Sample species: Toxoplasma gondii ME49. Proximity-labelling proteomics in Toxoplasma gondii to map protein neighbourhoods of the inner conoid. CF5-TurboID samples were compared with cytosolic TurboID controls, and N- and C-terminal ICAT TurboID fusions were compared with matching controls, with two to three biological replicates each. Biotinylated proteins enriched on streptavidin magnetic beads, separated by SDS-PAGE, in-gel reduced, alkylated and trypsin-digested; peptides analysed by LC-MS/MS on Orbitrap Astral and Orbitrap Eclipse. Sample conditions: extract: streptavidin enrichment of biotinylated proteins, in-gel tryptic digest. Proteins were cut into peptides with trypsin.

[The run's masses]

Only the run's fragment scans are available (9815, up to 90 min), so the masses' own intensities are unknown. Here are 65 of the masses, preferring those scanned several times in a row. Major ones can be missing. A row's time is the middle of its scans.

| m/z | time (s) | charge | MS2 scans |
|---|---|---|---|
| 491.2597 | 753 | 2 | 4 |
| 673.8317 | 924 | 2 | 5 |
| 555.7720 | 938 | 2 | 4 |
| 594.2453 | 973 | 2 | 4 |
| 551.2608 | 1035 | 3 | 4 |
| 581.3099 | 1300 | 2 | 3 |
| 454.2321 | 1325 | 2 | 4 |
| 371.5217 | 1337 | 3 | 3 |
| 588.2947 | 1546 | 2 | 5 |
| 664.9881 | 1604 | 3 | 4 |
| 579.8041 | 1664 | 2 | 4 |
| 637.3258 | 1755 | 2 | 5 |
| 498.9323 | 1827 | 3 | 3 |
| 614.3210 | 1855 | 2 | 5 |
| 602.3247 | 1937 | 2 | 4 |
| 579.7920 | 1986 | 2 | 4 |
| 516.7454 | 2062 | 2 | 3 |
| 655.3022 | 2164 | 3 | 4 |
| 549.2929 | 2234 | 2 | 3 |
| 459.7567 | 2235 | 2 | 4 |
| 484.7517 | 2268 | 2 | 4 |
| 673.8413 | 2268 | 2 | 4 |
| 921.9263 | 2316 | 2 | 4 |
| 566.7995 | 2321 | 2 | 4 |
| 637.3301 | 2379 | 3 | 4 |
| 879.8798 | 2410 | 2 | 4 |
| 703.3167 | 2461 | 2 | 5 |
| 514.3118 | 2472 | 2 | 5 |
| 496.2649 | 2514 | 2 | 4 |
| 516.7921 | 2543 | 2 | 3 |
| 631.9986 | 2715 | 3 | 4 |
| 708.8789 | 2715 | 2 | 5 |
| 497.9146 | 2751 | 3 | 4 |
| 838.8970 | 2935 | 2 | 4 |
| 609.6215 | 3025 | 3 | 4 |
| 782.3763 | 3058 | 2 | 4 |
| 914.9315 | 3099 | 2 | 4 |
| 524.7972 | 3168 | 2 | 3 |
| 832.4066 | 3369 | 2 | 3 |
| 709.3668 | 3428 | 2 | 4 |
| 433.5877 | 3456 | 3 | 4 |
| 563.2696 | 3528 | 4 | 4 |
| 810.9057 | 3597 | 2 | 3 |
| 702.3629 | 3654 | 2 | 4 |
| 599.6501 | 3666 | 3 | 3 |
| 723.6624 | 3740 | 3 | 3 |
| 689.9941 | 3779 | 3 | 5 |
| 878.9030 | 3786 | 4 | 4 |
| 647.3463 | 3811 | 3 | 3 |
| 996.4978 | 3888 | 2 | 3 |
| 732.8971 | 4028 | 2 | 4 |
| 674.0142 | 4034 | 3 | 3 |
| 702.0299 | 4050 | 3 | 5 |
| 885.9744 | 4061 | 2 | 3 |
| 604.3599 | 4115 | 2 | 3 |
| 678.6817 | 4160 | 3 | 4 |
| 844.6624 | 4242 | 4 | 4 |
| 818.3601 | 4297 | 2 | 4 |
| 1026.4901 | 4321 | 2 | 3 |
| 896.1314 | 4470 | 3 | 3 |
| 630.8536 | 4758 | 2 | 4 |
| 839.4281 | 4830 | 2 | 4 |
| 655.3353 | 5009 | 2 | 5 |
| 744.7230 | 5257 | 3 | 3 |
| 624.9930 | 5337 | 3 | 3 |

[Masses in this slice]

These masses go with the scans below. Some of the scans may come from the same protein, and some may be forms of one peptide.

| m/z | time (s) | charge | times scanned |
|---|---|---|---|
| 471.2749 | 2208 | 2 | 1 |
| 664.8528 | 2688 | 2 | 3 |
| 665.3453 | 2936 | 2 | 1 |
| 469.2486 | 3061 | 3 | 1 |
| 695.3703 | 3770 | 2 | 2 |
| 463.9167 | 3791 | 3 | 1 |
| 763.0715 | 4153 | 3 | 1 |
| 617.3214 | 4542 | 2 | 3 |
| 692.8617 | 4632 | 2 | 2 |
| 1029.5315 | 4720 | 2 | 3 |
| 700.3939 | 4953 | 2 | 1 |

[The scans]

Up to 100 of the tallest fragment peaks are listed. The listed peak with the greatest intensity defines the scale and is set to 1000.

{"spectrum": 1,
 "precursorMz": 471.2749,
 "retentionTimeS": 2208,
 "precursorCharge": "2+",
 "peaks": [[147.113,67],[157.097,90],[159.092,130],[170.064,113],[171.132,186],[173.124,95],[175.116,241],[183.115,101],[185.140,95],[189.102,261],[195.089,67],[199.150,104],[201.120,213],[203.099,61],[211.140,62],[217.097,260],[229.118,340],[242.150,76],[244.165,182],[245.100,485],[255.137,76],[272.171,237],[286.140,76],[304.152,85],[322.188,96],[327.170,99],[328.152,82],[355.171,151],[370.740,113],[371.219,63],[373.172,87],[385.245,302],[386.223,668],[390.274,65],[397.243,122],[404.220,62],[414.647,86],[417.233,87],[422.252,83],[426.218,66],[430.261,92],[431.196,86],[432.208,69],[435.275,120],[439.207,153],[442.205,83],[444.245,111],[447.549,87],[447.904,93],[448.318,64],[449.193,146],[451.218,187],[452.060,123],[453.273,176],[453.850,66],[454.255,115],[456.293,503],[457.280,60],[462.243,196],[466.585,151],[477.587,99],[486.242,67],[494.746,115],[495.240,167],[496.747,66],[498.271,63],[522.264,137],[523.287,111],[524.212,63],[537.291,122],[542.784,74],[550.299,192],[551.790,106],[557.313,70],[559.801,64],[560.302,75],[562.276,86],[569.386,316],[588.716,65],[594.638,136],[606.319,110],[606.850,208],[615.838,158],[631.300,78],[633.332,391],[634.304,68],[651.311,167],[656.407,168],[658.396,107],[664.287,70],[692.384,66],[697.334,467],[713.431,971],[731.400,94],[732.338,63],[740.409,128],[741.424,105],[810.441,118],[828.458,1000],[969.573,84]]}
Proposed peptides:
* IDGSLAIPR, probability 99%
Interpreted peaks:
y1	175.116
b2	229.118
y2	272.171
b3	286.140
b4	373.172
SLAI internal	385.245
y4	456.293
y6	656.407
y7	713.431
y8-H2O	810.441
y8	828.458

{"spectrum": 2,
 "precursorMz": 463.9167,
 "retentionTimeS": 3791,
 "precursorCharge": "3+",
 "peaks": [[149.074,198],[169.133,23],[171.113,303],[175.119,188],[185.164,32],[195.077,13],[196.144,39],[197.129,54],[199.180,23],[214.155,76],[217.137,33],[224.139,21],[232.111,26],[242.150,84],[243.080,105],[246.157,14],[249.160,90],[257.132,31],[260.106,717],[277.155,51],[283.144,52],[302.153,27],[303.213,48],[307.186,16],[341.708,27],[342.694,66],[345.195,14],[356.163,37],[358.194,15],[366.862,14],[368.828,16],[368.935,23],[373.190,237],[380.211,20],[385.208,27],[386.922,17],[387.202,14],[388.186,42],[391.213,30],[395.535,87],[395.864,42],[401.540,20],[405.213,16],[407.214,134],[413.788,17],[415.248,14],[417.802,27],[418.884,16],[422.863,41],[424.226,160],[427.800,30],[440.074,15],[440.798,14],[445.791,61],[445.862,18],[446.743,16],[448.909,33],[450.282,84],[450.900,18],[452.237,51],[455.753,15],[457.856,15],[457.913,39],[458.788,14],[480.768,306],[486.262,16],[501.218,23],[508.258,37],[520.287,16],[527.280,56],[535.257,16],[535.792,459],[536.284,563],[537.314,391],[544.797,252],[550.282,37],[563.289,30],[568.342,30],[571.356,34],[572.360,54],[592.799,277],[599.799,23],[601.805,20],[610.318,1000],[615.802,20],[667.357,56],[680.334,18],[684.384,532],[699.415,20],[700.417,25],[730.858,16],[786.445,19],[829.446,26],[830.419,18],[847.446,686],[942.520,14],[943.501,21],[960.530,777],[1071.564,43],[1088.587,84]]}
Proposed peptides:
* GIMQLYFSFKR, probability 99%
Interpreted peaks:
b2	171.113
y1	175.119
QL-CO internal	214.155
MQ-CO internal	232.111
QL internal	242.150
LY-CO internal	249.160
MQ internal	260.106
LY internal	277.155
b3	302.153
y2	303.213
y5 2+	342.694
IMQ internal	373.190
QLY internal	405.213
y9 3+	407.214
y6 2+	424.226
y3	450.282
p-H2O 3+	457.913
y7 2+	480.768
y4-NH3	520.287
y8-H2O 2+	535.792
y8-NH3 2+	536.284
y4	537.314
y8 2+	544.797
b10-NH3 2+	599.799
y9-NH3 2+	601.805
y9 2+	610.318
y5-NH3	667.357
y5	684.384
y6-NH3	830.419
y6	847.446
y7-H2O	942.520
y7-NH3	943.501
y7	960.530
y8-NH3	1071.564
y8	1088.587

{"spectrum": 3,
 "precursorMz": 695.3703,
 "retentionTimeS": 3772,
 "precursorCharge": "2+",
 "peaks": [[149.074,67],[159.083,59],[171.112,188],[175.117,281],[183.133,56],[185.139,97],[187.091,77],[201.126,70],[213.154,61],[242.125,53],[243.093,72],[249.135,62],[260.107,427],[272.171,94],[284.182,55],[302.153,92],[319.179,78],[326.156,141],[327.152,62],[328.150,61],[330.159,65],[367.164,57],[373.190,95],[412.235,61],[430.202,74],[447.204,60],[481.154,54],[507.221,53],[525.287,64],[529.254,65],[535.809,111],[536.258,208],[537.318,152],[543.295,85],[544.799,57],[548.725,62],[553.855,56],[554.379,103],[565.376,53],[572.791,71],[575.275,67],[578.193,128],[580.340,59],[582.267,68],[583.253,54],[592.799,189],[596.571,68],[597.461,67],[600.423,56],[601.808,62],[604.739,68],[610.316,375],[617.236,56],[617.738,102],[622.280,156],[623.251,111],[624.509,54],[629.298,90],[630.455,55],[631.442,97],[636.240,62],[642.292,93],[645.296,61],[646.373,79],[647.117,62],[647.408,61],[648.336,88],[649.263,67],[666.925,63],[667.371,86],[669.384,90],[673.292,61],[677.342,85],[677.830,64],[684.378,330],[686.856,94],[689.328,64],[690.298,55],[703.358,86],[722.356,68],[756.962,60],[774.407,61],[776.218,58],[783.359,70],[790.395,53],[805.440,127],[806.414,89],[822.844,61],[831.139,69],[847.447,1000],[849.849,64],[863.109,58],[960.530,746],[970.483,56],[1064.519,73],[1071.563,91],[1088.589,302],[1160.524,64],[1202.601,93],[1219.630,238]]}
The same neutral mass as scan 2, in a different charge state and at about the same time. Shared peaks include scan 2's y1, y4, y5, y6, y7, y8, y8 2+ and y9 2+.
Proposed peptides:
* GIMQLYFSFKR, probability 99%
Interpreted peaks:
b2	171.112
y1	175.117
b3	302.153
IMQ internal	373.190
b5-H2O	525.287
y4	537.318
b5	543.295
y8 2+	544.799
y9-NH3 2+	601.808
y9 2+	610.316
y5	684.378
p-NH3 2+	686.856
b6-NH3	689.328
y6	847.447
y7	960.530
y8-NH3	1071.563
y8	1088.589
y9-NH3	1202.601
y9	1219.630

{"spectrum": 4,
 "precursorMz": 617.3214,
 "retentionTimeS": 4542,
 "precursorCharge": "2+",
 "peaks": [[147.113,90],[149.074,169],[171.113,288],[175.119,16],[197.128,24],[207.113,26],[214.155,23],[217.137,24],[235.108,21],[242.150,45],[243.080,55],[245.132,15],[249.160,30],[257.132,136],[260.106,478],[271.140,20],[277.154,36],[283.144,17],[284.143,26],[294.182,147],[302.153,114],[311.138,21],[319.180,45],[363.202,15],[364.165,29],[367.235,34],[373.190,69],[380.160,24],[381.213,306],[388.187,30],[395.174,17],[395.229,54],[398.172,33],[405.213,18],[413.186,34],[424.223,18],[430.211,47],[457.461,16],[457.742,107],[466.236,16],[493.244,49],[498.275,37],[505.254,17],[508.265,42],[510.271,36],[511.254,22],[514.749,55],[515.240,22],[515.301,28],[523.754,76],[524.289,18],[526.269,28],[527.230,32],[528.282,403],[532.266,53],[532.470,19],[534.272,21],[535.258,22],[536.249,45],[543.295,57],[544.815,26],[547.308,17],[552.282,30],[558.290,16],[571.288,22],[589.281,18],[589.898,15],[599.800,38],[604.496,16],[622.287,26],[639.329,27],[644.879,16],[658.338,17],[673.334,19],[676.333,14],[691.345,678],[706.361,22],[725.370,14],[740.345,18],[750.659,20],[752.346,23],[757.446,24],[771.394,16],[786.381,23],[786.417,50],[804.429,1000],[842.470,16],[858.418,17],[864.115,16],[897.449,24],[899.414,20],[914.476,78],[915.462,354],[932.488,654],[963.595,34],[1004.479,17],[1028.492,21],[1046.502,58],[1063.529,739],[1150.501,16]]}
Against scan 3, the neutral mass is about 156.10 Da lighter. Shared peaks include scan 3's b2, b3 and b5. Moved by the same mass: that scan's y4 to 381.213 (y3 here), y5 to 528.282 (y4 here), y6 to 691.345 (y5 here), y7 to 804.429 (y6 here), y8 to 932.488 (y7 here).
Proposed peptides:
* GIMQLYFSFK, probability 99%
Interpreted peaks:
y1	147.113
b2	171.113
FS-CO internal	207.113
QL-CO internal	214.155
IM-CO internal	217.137
FS internal	235.108
QL internal	242.150
IM internal	245.132
MQ internal	260.106
y2-NH3	277.154
YF-CO internal	283.144
b3-H2O	284.143
y2	294.182
b3	302.153
YF internal	311.138
y3-H2O	363.202
IMQ internal	373.190
YFS-H2O internal	380.160
y3	381.213
YFS internal	398.172
QLY internal	405.213
b4-NH3	413.186
LYF internal	424.223
b4	430.211
y7-H2O 2+	457.742
y4-H2O	510.271
y4-NH3	511.254
a5	515.301
y8-NH3 2+	523.754
b5-NH3	526.269
y4	528.282
y8 2+	532.266
b5	543.295
QLYF internal	552.282
y5-H2O	673.334
y5	691.345
b6	706.361
y6-H2O	786.417
y6	804.429
y7-H2O	914.476
y7-NH3	915.462
y7	932.488
y8-NH3	1046.502
y8	1063.529

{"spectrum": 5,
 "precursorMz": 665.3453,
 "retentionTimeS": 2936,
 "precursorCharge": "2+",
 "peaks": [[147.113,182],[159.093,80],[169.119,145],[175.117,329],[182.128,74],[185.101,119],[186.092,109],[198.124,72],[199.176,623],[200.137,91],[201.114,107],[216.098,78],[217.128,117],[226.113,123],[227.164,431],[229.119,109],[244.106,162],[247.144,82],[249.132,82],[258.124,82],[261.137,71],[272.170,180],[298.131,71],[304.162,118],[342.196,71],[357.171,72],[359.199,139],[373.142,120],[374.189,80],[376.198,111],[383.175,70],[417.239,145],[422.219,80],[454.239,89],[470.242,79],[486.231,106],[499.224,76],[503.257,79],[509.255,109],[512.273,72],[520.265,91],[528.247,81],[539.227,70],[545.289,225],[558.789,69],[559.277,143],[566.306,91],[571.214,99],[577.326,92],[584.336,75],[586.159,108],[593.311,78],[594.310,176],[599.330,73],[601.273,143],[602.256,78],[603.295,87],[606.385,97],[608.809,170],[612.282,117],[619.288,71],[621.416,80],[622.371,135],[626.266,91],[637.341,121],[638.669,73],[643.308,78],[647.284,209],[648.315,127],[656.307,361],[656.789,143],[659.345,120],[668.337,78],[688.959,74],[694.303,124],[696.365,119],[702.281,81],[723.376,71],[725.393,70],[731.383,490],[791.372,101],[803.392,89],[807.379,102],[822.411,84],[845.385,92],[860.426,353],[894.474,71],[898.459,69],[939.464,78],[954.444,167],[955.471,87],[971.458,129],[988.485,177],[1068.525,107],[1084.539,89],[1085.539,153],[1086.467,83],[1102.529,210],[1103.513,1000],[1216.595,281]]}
Proposed peptides:
* ILN[Deamidated]QEWQLER, probability 99%
Interpreted peaks:
Imm-W	159.093
y1	175.117
y2	304.162
y7-NH3 2+	486.231
y9 2+	608.809
y5	731.383
y6	860.426
y7-NH3	971.458
y7	988.485
y8	1103.513
y9	1216.595

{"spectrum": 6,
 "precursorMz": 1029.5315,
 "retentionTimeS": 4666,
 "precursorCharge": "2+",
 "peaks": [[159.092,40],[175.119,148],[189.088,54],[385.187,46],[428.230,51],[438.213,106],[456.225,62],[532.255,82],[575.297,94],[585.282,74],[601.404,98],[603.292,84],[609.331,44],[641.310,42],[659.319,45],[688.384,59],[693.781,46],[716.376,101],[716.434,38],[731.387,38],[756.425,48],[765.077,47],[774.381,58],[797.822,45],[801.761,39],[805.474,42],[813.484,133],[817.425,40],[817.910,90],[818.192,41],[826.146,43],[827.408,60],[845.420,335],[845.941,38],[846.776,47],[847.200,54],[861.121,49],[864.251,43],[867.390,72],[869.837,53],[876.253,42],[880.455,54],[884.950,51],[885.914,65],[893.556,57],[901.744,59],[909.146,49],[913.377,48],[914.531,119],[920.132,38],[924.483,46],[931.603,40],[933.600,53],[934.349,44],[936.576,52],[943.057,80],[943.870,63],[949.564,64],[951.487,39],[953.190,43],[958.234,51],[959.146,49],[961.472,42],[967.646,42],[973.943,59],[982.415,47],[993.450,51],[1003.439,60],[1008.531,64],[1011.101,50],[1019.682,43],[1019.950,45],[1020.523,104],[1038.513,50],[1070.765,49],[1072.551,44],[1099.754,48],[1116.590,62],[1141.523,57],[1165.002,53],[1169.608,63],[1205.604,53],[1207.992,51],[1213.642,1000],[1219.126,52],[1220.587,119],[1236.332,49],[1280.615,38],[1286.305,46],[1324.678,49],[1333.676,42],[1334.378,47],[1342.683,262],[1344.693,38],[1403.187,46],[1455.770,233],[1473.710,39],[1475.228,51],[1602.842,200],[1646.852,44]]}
Proposed peptides:
* APTWFLEPSDTPDTVIIR, probability 99%
Interpreted peaks:
Imm-W	159.092
y1	175.119
PTW internal	385.187
a4	428.230
b4-H2O	438.213
b4	456.225
PTWF internal	532.255
a5	575.297
b5-H2O	585.282
y5	601.404
b5	603.292
a6	688.384
b6	716.376
y6	716.434
PTWFLE internal	774.381
y7	813.484
a7	817.425
b7-H2O	827.408
b7	845.420
y8	914.531
p-H2O 2+	1020.523
y10	1116.590
y11	1213.642
y12-H2O	1324.678
y12	1342.683
y13	1455.770
y14	1602.842

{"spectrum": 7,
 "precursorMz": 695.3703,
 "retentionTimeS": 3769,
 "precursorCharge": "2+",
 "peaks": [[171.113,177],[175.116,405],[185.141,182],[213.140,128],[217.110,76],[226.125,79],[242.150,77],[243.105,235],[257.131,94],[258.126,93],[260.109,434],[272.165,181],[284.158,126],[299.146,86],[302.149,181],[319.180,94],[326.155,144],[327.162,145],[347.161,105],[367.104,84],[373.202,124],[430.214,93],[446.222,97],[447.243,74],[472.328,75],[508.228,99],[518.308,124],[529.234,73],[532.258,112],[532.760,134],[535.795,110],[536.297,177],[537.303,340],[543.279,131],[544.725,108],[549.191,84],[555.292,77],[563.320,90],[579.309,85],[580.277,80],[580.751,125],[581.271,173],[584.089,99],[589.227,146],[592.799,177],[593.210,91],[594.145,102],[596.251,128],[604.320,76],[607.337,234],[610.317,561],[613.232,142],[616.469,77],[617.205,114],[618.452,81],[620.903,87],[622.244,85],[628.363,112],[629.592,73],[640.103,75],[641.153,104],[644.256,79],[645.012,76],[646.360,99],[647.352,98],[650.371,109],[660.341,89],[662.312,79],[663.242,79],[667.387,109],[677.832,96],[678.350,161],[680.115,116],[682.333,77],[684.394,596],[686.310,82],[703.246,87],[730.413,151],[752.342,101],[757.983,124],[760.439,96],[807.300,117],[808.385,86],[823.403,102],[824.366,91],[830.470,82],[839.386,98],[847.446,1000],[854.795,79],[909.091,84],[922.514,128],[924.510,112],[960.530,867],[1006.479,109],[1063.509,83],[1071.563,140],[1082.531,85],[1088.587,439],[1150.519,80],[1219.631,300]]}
The same precursor as scan 3 and at about the same time. The peaks in common include scan 3's b2, b3, y1, y6, y7, y8, y9 and y9 2+.
Proposed peptides:
* GIMQLYFSFKR, probability 99%
Interpreted peaks:
b2	171.113
y1	175.116
b3	302.149
b4	430.214
y8-H2O 2+	535.795
y9 2+	610.317
y6	847.446
y7	960.530
y8-NH3	1071.563
y8	1088.587
y9	1219.631

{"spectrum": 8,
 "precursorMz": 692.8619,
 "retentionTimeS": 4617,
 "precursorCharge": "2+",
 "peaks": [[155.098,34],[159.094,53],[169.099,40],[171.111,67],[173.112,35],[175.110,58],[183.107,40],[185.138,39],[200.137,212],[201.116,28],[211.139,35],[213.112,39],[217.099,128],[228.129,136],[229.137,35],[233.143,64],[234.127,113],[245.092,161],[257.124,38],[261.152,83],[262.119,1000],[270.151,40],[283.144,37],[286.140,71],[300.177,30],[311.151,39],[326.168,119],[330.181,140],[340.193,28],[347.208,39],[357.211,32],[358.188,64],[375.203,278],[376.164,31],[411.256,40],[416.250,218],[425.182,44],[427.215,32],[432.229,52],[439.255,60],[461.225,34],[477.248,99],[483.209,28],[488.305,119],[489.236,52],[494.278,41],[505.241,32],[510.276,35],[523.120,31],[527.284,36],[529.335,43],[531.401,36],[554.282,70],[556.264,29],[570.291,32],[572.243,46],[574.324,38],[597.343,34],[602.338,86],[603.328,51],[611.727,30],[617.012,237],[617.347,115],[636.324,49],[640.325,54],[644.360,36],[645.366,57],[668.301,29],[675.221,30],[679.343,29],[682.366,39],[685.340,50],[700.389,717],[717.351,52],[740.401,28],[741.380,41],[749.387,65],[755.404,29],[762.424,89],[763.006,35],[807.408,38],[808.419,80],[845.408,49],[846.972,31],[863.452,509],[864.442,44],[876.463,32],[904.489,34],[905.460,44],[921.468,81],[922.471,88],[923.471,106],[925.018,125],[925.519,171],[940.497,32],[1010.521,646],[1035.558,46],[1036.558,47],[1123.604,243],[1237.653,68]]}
Proposed peptides:
* FNIFYPDLIDK, probability 99%
Interpreted peaks:
a2	234.127
b2-NH3	245.092
b2	262.119
a3	347.208
y3-H2O	357.211
b3	375.203
y7 2+	432.229
PDLI internal	439.255
y4	488.305
YPDL internal	489.236
b4-NH3	505.241
PDLID internal	554.282
y5	603.328
b5-NH3	668.301
b5	685.340
y6	700.389
y7	863.452
y8	1010.521
y10	1237.653
Probable co-eluting peptide: GIDVQQVSLVINYDLPATK (3+, m/z 691.71): b2 171.111, b3 286.140, y4 416.250, y5 529.335, y6 644.360, y8 921.468

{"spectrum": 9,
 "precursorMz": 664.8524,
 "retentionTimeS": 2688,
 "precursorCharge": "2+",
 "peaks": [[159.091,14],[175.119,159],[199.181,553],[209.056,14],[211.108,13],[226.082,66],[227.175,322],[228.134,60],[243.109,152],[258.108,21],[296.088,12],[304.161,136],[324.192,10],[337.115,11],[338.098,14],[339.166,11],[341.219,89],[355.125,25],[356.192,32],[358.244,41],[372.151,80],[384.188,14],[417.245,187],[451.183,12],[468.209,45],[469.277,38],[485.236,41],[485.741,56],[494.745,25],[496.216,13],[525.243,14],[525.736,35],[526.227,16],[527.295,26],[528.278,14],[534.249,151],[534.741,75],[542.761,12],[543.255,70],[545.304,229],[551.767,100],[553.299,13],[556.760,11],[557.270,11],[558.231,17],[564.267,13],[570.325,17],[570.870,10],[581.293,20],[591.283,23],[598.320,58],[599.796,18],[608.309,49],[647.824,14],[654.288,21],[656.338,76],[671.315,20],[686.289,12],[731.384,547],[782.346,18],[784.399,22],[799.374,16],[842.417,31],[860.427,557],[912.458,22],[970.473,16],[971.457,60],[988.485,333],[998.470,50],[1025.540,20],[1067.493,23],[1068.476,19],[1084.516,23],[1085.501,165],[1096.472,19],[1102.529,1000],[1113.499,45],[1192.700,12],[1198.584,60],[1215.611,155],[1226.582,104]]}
Compared with scan 5, this peptide measures about 0.99 Da lighter. Recurring here: scan 5's y1, y2, y5, y6 and y7. Moved by the same mass, divided by the ion's charge: scan 5's y8 to 1102.529, y9 to 1215.611, y9 2+ to 608.309.
Proposed peptides:
* ILNQEWQLER, probability 99%
Interpreted peaks:
Imm-W	159.091
y1	175.119
a2	199.181
b2	227.175
LN internal	228.134
NQ internal	243.109
QE internal	258.108
y2	304.161
b3-NH3	324.192
b3	341.219
LNQ internal	356.192
NQE internal	372.151
y3	417.245
b4	469.277
LNQE internal	485.236
y7-H2O 2+	485.741
y7 2+	494.745
y4-H2O	527.295
y4-NH3	528.278
y8-H2O 2+	542.761
y8-NH3 2+	543.255
y4	545.304
y8 2+	551.767
EWQL internal	557.270
NQEW internal	558.231
a5	570.325
b5-NH3	581.293
b5	598.320
y9-NH3 2+	599.796
y9 2+	608.309
p-NH3 2+	656.338
y5	731.384
b6	784.399
y6-H2O	842.417
y6	860.427
b7	912.458
y7-H2O	970.473
y7-NH3	971.457
y7	988.485
b8	1025.540
y8-H2O	1084.516
y8-NH3	1085.501
y8	1102.529
y9-NH3	1198.584
y9	1215.611

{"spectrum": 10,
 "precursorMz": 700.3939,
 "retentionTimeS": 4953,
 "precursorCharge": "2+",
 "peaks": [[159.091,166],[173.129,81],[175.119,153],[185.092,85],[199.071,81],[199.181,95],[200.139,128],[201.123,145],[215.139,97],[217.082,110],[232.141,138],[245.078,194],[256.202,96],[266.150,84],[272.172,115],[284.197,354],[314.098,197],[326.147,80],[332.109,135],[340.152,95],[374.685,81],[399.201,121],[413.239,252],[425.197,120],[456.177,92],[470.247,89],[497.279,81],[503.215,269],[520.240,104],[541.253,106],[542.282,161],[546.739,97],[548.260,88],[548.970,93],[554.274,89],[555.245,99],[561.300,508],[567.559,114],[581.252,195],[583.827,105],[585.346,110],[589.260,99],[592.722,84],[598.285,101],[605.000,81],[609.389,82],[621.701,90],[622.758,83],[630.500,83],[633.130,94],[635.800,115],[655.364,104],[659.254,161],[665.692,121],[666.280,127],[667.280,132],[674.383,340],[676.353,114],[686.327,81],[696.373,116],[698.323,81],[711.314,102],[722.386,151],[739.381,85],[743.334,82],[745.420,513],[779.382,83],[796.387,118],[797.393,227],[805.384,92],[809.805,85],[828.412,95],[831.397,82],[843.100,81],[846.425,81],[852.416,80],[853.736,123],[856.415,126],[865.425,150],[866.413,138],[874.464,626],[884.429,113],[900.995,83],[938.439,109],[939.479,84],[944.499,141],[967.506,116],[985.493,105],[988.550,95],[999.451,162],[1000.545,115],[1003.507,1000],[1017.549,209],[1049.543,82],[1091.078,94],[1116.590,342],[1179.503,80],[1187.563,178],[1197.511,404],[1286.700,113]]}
Proposed peptides:
* LGIIEEAISELGR, probability 99%
Interpreted peaks:
y1	175.119
y2	232.141
a3	256.202
b3	284.197
GIIE internal	413.239
y5	561.300
b6	655.364
y6	674.383
y7	745.420
y8	874.464
y9-H2O	985.493
y9	1003.507
y10	1116.590
y12	1286.700

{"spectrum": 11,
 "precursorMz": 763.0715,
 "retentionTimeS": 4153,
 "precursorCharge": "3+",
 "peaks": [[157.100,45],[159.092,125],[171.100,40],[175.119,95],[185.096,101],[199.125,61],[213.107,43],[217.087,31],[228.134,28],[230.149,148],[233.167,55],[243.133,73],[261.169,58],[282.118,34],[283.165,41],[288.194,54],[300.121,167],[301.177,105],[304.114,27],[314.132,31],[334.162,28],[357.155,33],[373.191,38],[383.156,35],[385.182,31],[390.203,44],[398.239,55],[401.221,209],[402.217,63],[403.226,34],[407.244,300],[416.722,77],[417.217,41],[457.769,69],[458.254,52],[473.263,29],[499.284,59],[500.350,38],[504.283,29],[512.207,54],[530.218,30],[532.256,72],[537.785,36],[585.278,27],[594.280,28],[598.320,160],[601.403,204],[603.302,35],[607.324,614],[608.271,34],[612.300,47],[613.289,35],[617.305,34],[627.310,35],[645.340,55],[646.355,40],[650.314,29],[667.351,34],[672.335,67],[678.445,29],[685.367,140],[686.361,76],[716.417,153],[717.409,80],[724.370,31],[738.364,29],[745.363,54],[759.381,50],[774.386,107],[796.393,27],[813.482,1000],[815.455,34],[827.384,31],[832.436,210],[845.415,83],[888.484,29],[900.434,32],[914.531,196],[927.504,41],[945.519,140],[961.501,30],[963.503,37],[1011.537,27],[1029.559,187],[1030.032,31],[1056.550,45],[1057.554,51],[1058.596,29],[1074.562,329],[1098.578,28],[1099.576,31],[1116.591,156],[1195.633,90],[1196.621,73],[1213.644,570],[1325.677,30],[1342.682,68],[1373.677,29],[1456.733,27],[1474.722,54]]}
Against scan 6, this peptide measures about 229.14 Da heavier. Shared peaks include scan 6's y1, y5, y7, y8, y10, y11 and y12. Moved by the same mass: that scan's b4 to 685.367 (b6 here), b5 to 832.436 (b7 here), b6 to 945.519 (b8 here), b7 to 1074.562 (b9 here).
Proposed peptides:
* TKAPTWFLEPSDTPDTVIIR, probability 99%
Interpreted peaks:
Imm-W	159.092
y1	175.119
b2	230.149
LE internal	243.133
PSD internal	300.121
SDT internal	304.114
EPS internal	314.132
FLE internal	390.203
b4	398.239
y7 2+	407.244
b7 2+	416.722
y8 2+	457.769
b8 2+	473.263
b5	499.284
y4	500.350
PTWF internal	532.256
b9 2+	537.785
y11-H2O 2+	598.320
y5	601.403
y11 2+	607.324
PTWFL internal	645.340
b6-H2O	667.351
b6	685.367
PTWFLE internal	774.386
y7	813.482
b7	832.436
y8	914.531
b8-H2O	927.504
b8	945.519
y9-H2O	1011.537
y9	1029.559
b9-H2O	1056.550
b9-H2O isotope	1057.554
b9	1074.562
y10-H2O	1098.578
y10-H2O isotope	1099.576
y10	1116.591
y11-H2O	1195.633
y11-NH3	1196.621
y11	1213.644
y12	1342.682
b12	1373.677
b13	1474.722

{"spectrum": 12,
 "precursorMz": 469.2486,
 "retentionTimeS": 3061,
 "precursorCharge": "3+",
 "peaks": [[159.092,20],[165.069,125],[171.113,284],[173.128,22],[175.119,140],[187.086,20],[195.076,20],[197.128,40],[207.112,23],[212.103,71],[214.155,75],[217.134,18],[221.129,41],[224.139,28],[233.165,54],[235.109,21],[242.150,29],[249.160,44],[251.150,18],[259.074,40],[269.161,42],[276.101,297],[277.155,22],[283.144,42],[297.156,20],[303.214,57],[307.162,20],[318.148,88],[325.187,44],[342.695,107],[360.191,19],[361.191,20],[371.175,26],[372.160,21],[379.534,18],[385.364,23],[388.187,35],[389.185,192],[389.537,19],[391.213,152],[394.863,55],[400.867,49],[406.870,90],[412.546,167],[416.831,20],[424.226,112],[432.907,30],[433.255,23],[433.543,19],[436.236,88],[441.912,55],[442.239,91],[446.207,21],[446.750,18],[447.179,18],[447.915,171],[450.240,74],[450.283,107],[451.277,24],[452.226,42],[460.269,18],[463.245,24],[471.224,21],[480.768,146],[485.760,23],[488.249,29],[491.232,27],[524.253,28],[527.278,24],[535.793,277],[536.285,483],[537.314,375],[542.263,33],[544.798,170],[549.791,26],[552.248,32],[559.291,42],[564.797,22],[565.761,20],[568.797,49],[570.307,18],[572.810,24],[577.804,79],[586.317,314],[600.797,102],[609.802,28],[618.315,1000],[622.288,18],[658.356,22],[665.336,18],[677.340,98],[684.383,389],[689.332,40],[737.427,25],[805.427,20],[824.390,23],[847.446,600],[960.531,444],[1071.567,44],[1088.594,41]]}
Compared with scan 2, this peptide measures about 16.00 Da heavier. Shared peaks include that scan's y5, y5 2+, y6, y6 2+, y7, y7 2+, y8 and y8 2+. Moved by the same mass, divided by the ion's charge: that scan's b3 to 318.148, y9 2+ to 618.315, y9 3+ to 412.546.
Proposed peptides:
* GIM[Oxidation]QLYFSFKR, probability 99%
Interpreted peaks:
b2	171.113
y1	175.119
FS-CO internal	207.112
QL-CO internal	214.155
y3-NH3 2+	217.134
FS internal	235.109
QL internal	242.150
LY-CO internal	249.160
y4 2+	269.161
M[Oxidation]Q internal	276.101
LY internal	277.155
y2	303.214
b3	318.148
y5 2+	342.695
IM[Oxidation]Q internal	389.185
y9 3+	412.546
y6 2+	424.226
y3-NH3	433.255
b4	446.207
p-CH4SO 3+	447.915
y10 3+	450.240
y3	450.283
p-H2O 3+	463.245
y7 2+	480.768
y8-H2O 2+	535.793
y8-NH3 2+	536.285
y4	537.314
b5-NH3	542.263
y8 2+	544.798
M[Oxidation]QLY internal	552.248
b5	559.291
y9-CH4SO 2+	586.317
y9-NH3 2+	609.802
y9 2+	618.315
b6-CH4SO	658.356
y5	684.383
b7-CH4SO	805.427
y6	847.446
y7	960.531
y8-NH3	1071.567
y8	1088.594

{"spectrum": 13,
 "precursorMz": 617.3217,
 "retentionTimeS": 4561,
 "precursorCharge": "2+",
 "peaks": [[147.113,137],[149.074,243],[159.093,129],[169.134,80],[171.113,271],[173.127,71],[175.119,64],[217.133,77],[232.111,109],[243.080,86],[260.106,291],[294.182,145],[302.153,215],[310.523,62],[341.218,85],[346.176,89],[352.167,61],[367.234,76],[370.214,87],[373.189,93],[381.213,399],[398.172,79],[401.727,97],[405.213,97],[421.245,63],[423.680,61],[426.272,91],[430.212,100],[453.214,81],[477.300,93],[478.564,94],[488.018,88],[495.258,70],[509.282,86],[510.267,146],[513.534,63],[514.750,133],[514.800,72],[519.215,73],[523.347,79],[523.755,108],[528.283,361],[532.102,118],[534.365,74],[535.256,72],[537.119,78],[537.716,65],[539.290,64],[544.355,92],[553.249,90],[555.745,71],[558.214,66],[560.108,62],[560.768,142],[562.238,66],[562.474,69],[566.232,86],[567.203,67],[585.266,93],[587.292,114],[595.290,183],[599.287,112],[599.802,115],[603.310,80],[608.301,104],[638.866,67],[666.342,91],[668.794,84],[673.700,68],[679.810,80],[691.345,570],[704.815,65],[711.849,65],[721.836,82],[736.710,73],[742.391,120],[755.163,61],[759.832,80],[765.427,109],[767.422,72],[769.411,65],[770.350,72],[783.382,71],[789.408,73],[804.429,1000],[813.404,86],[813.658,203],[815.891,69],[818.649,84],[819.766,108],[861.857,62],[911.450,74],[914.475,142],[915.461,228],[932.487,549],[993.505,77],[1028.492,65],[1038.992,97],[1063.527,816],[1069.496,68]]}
The same precursor as scan 4 and at about the same time. Shared peaks include that scan's y1, y2, y3, y4, y5, y6, y7 and y8.
Proposed peptides:
* GIMQLYFSFK, probability 99%
Interpreted peaks:
y1	147.113
b2	171.113
MQ-CO internal	232.111
MQ internal	260.106
y2	294.182
b3	302.153
y5 2+	346.176
IMQ internal	373.189
y3	381.213
YFS internal	398.172
QLY internal	405.213
b4	430.212
y4-H2O	510.267
y8-NH3 2+	523.755
y4	528.283
y5	691.345
y6	804.429
y7-H2O	914.475
y7-NH3	915.461
y7	932.487
y8	1063.527

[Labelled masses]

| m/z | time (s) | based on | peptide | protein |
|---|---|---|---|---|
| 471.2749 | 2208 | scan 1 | IDGSLAIPR | Dihydropteroate synthase (A0A125YMN5) |
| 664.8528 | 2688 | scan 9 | ILNQEWQLER | Splicing factor Cactin (S8GPP8) |
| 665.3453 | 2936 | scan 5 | ILN[Deamidated]QEWQLER | Splicing factor Cactin (S8GPP8) |
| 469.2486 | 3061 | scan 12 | GIM[Oxidation]QLYFSFKR | Splicing factor Cactin (S8GPP8) |
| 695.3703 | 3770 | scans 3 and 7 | GIMQLYFSFKR | Splicing factor Cactin (S8GPP8) |
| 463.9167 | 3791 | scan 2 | GIMQLYFSFKR | Splicing factor Cactin (S8GPP8) |
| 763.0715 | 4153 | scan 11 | TKAPTWFLEPSDTPDTVIIR | Splicing factor Cactin (S8GPP8) |
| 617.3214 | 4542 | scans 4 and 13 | GIMQLYFSFK | Splicing factor Cactin (S8GPP8) |
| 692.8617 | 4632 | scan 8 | FNIFYPDLIDK | Splicing factor Cactin (S8GPP8) |
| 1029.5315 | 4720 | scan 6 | APTWFLEPSDTPDTVIIR | Splicing factor Cactin (S8GPP8) |
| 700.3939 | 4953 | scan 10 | LGIIEEAISELGR | Dihydropteroate synthase (A0A125YMN5) |

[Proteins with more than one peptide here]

- Scans 1 and 10: 2 peptides of Dihydropteroate synthase (TGME49_259550, A0A125YMN5). These scans cover residues 111-123 and 367-375 of its 748 residues.
- Scans 2, 3, 4, 5, 6, 7, 8, 9, 11, 12 and 13: 6 peptides of Splicing factor Cactin (TGME49_244380, S8GPP8). These scans cover residues 609-639, 653-662 and 673-683 of its 688 residues.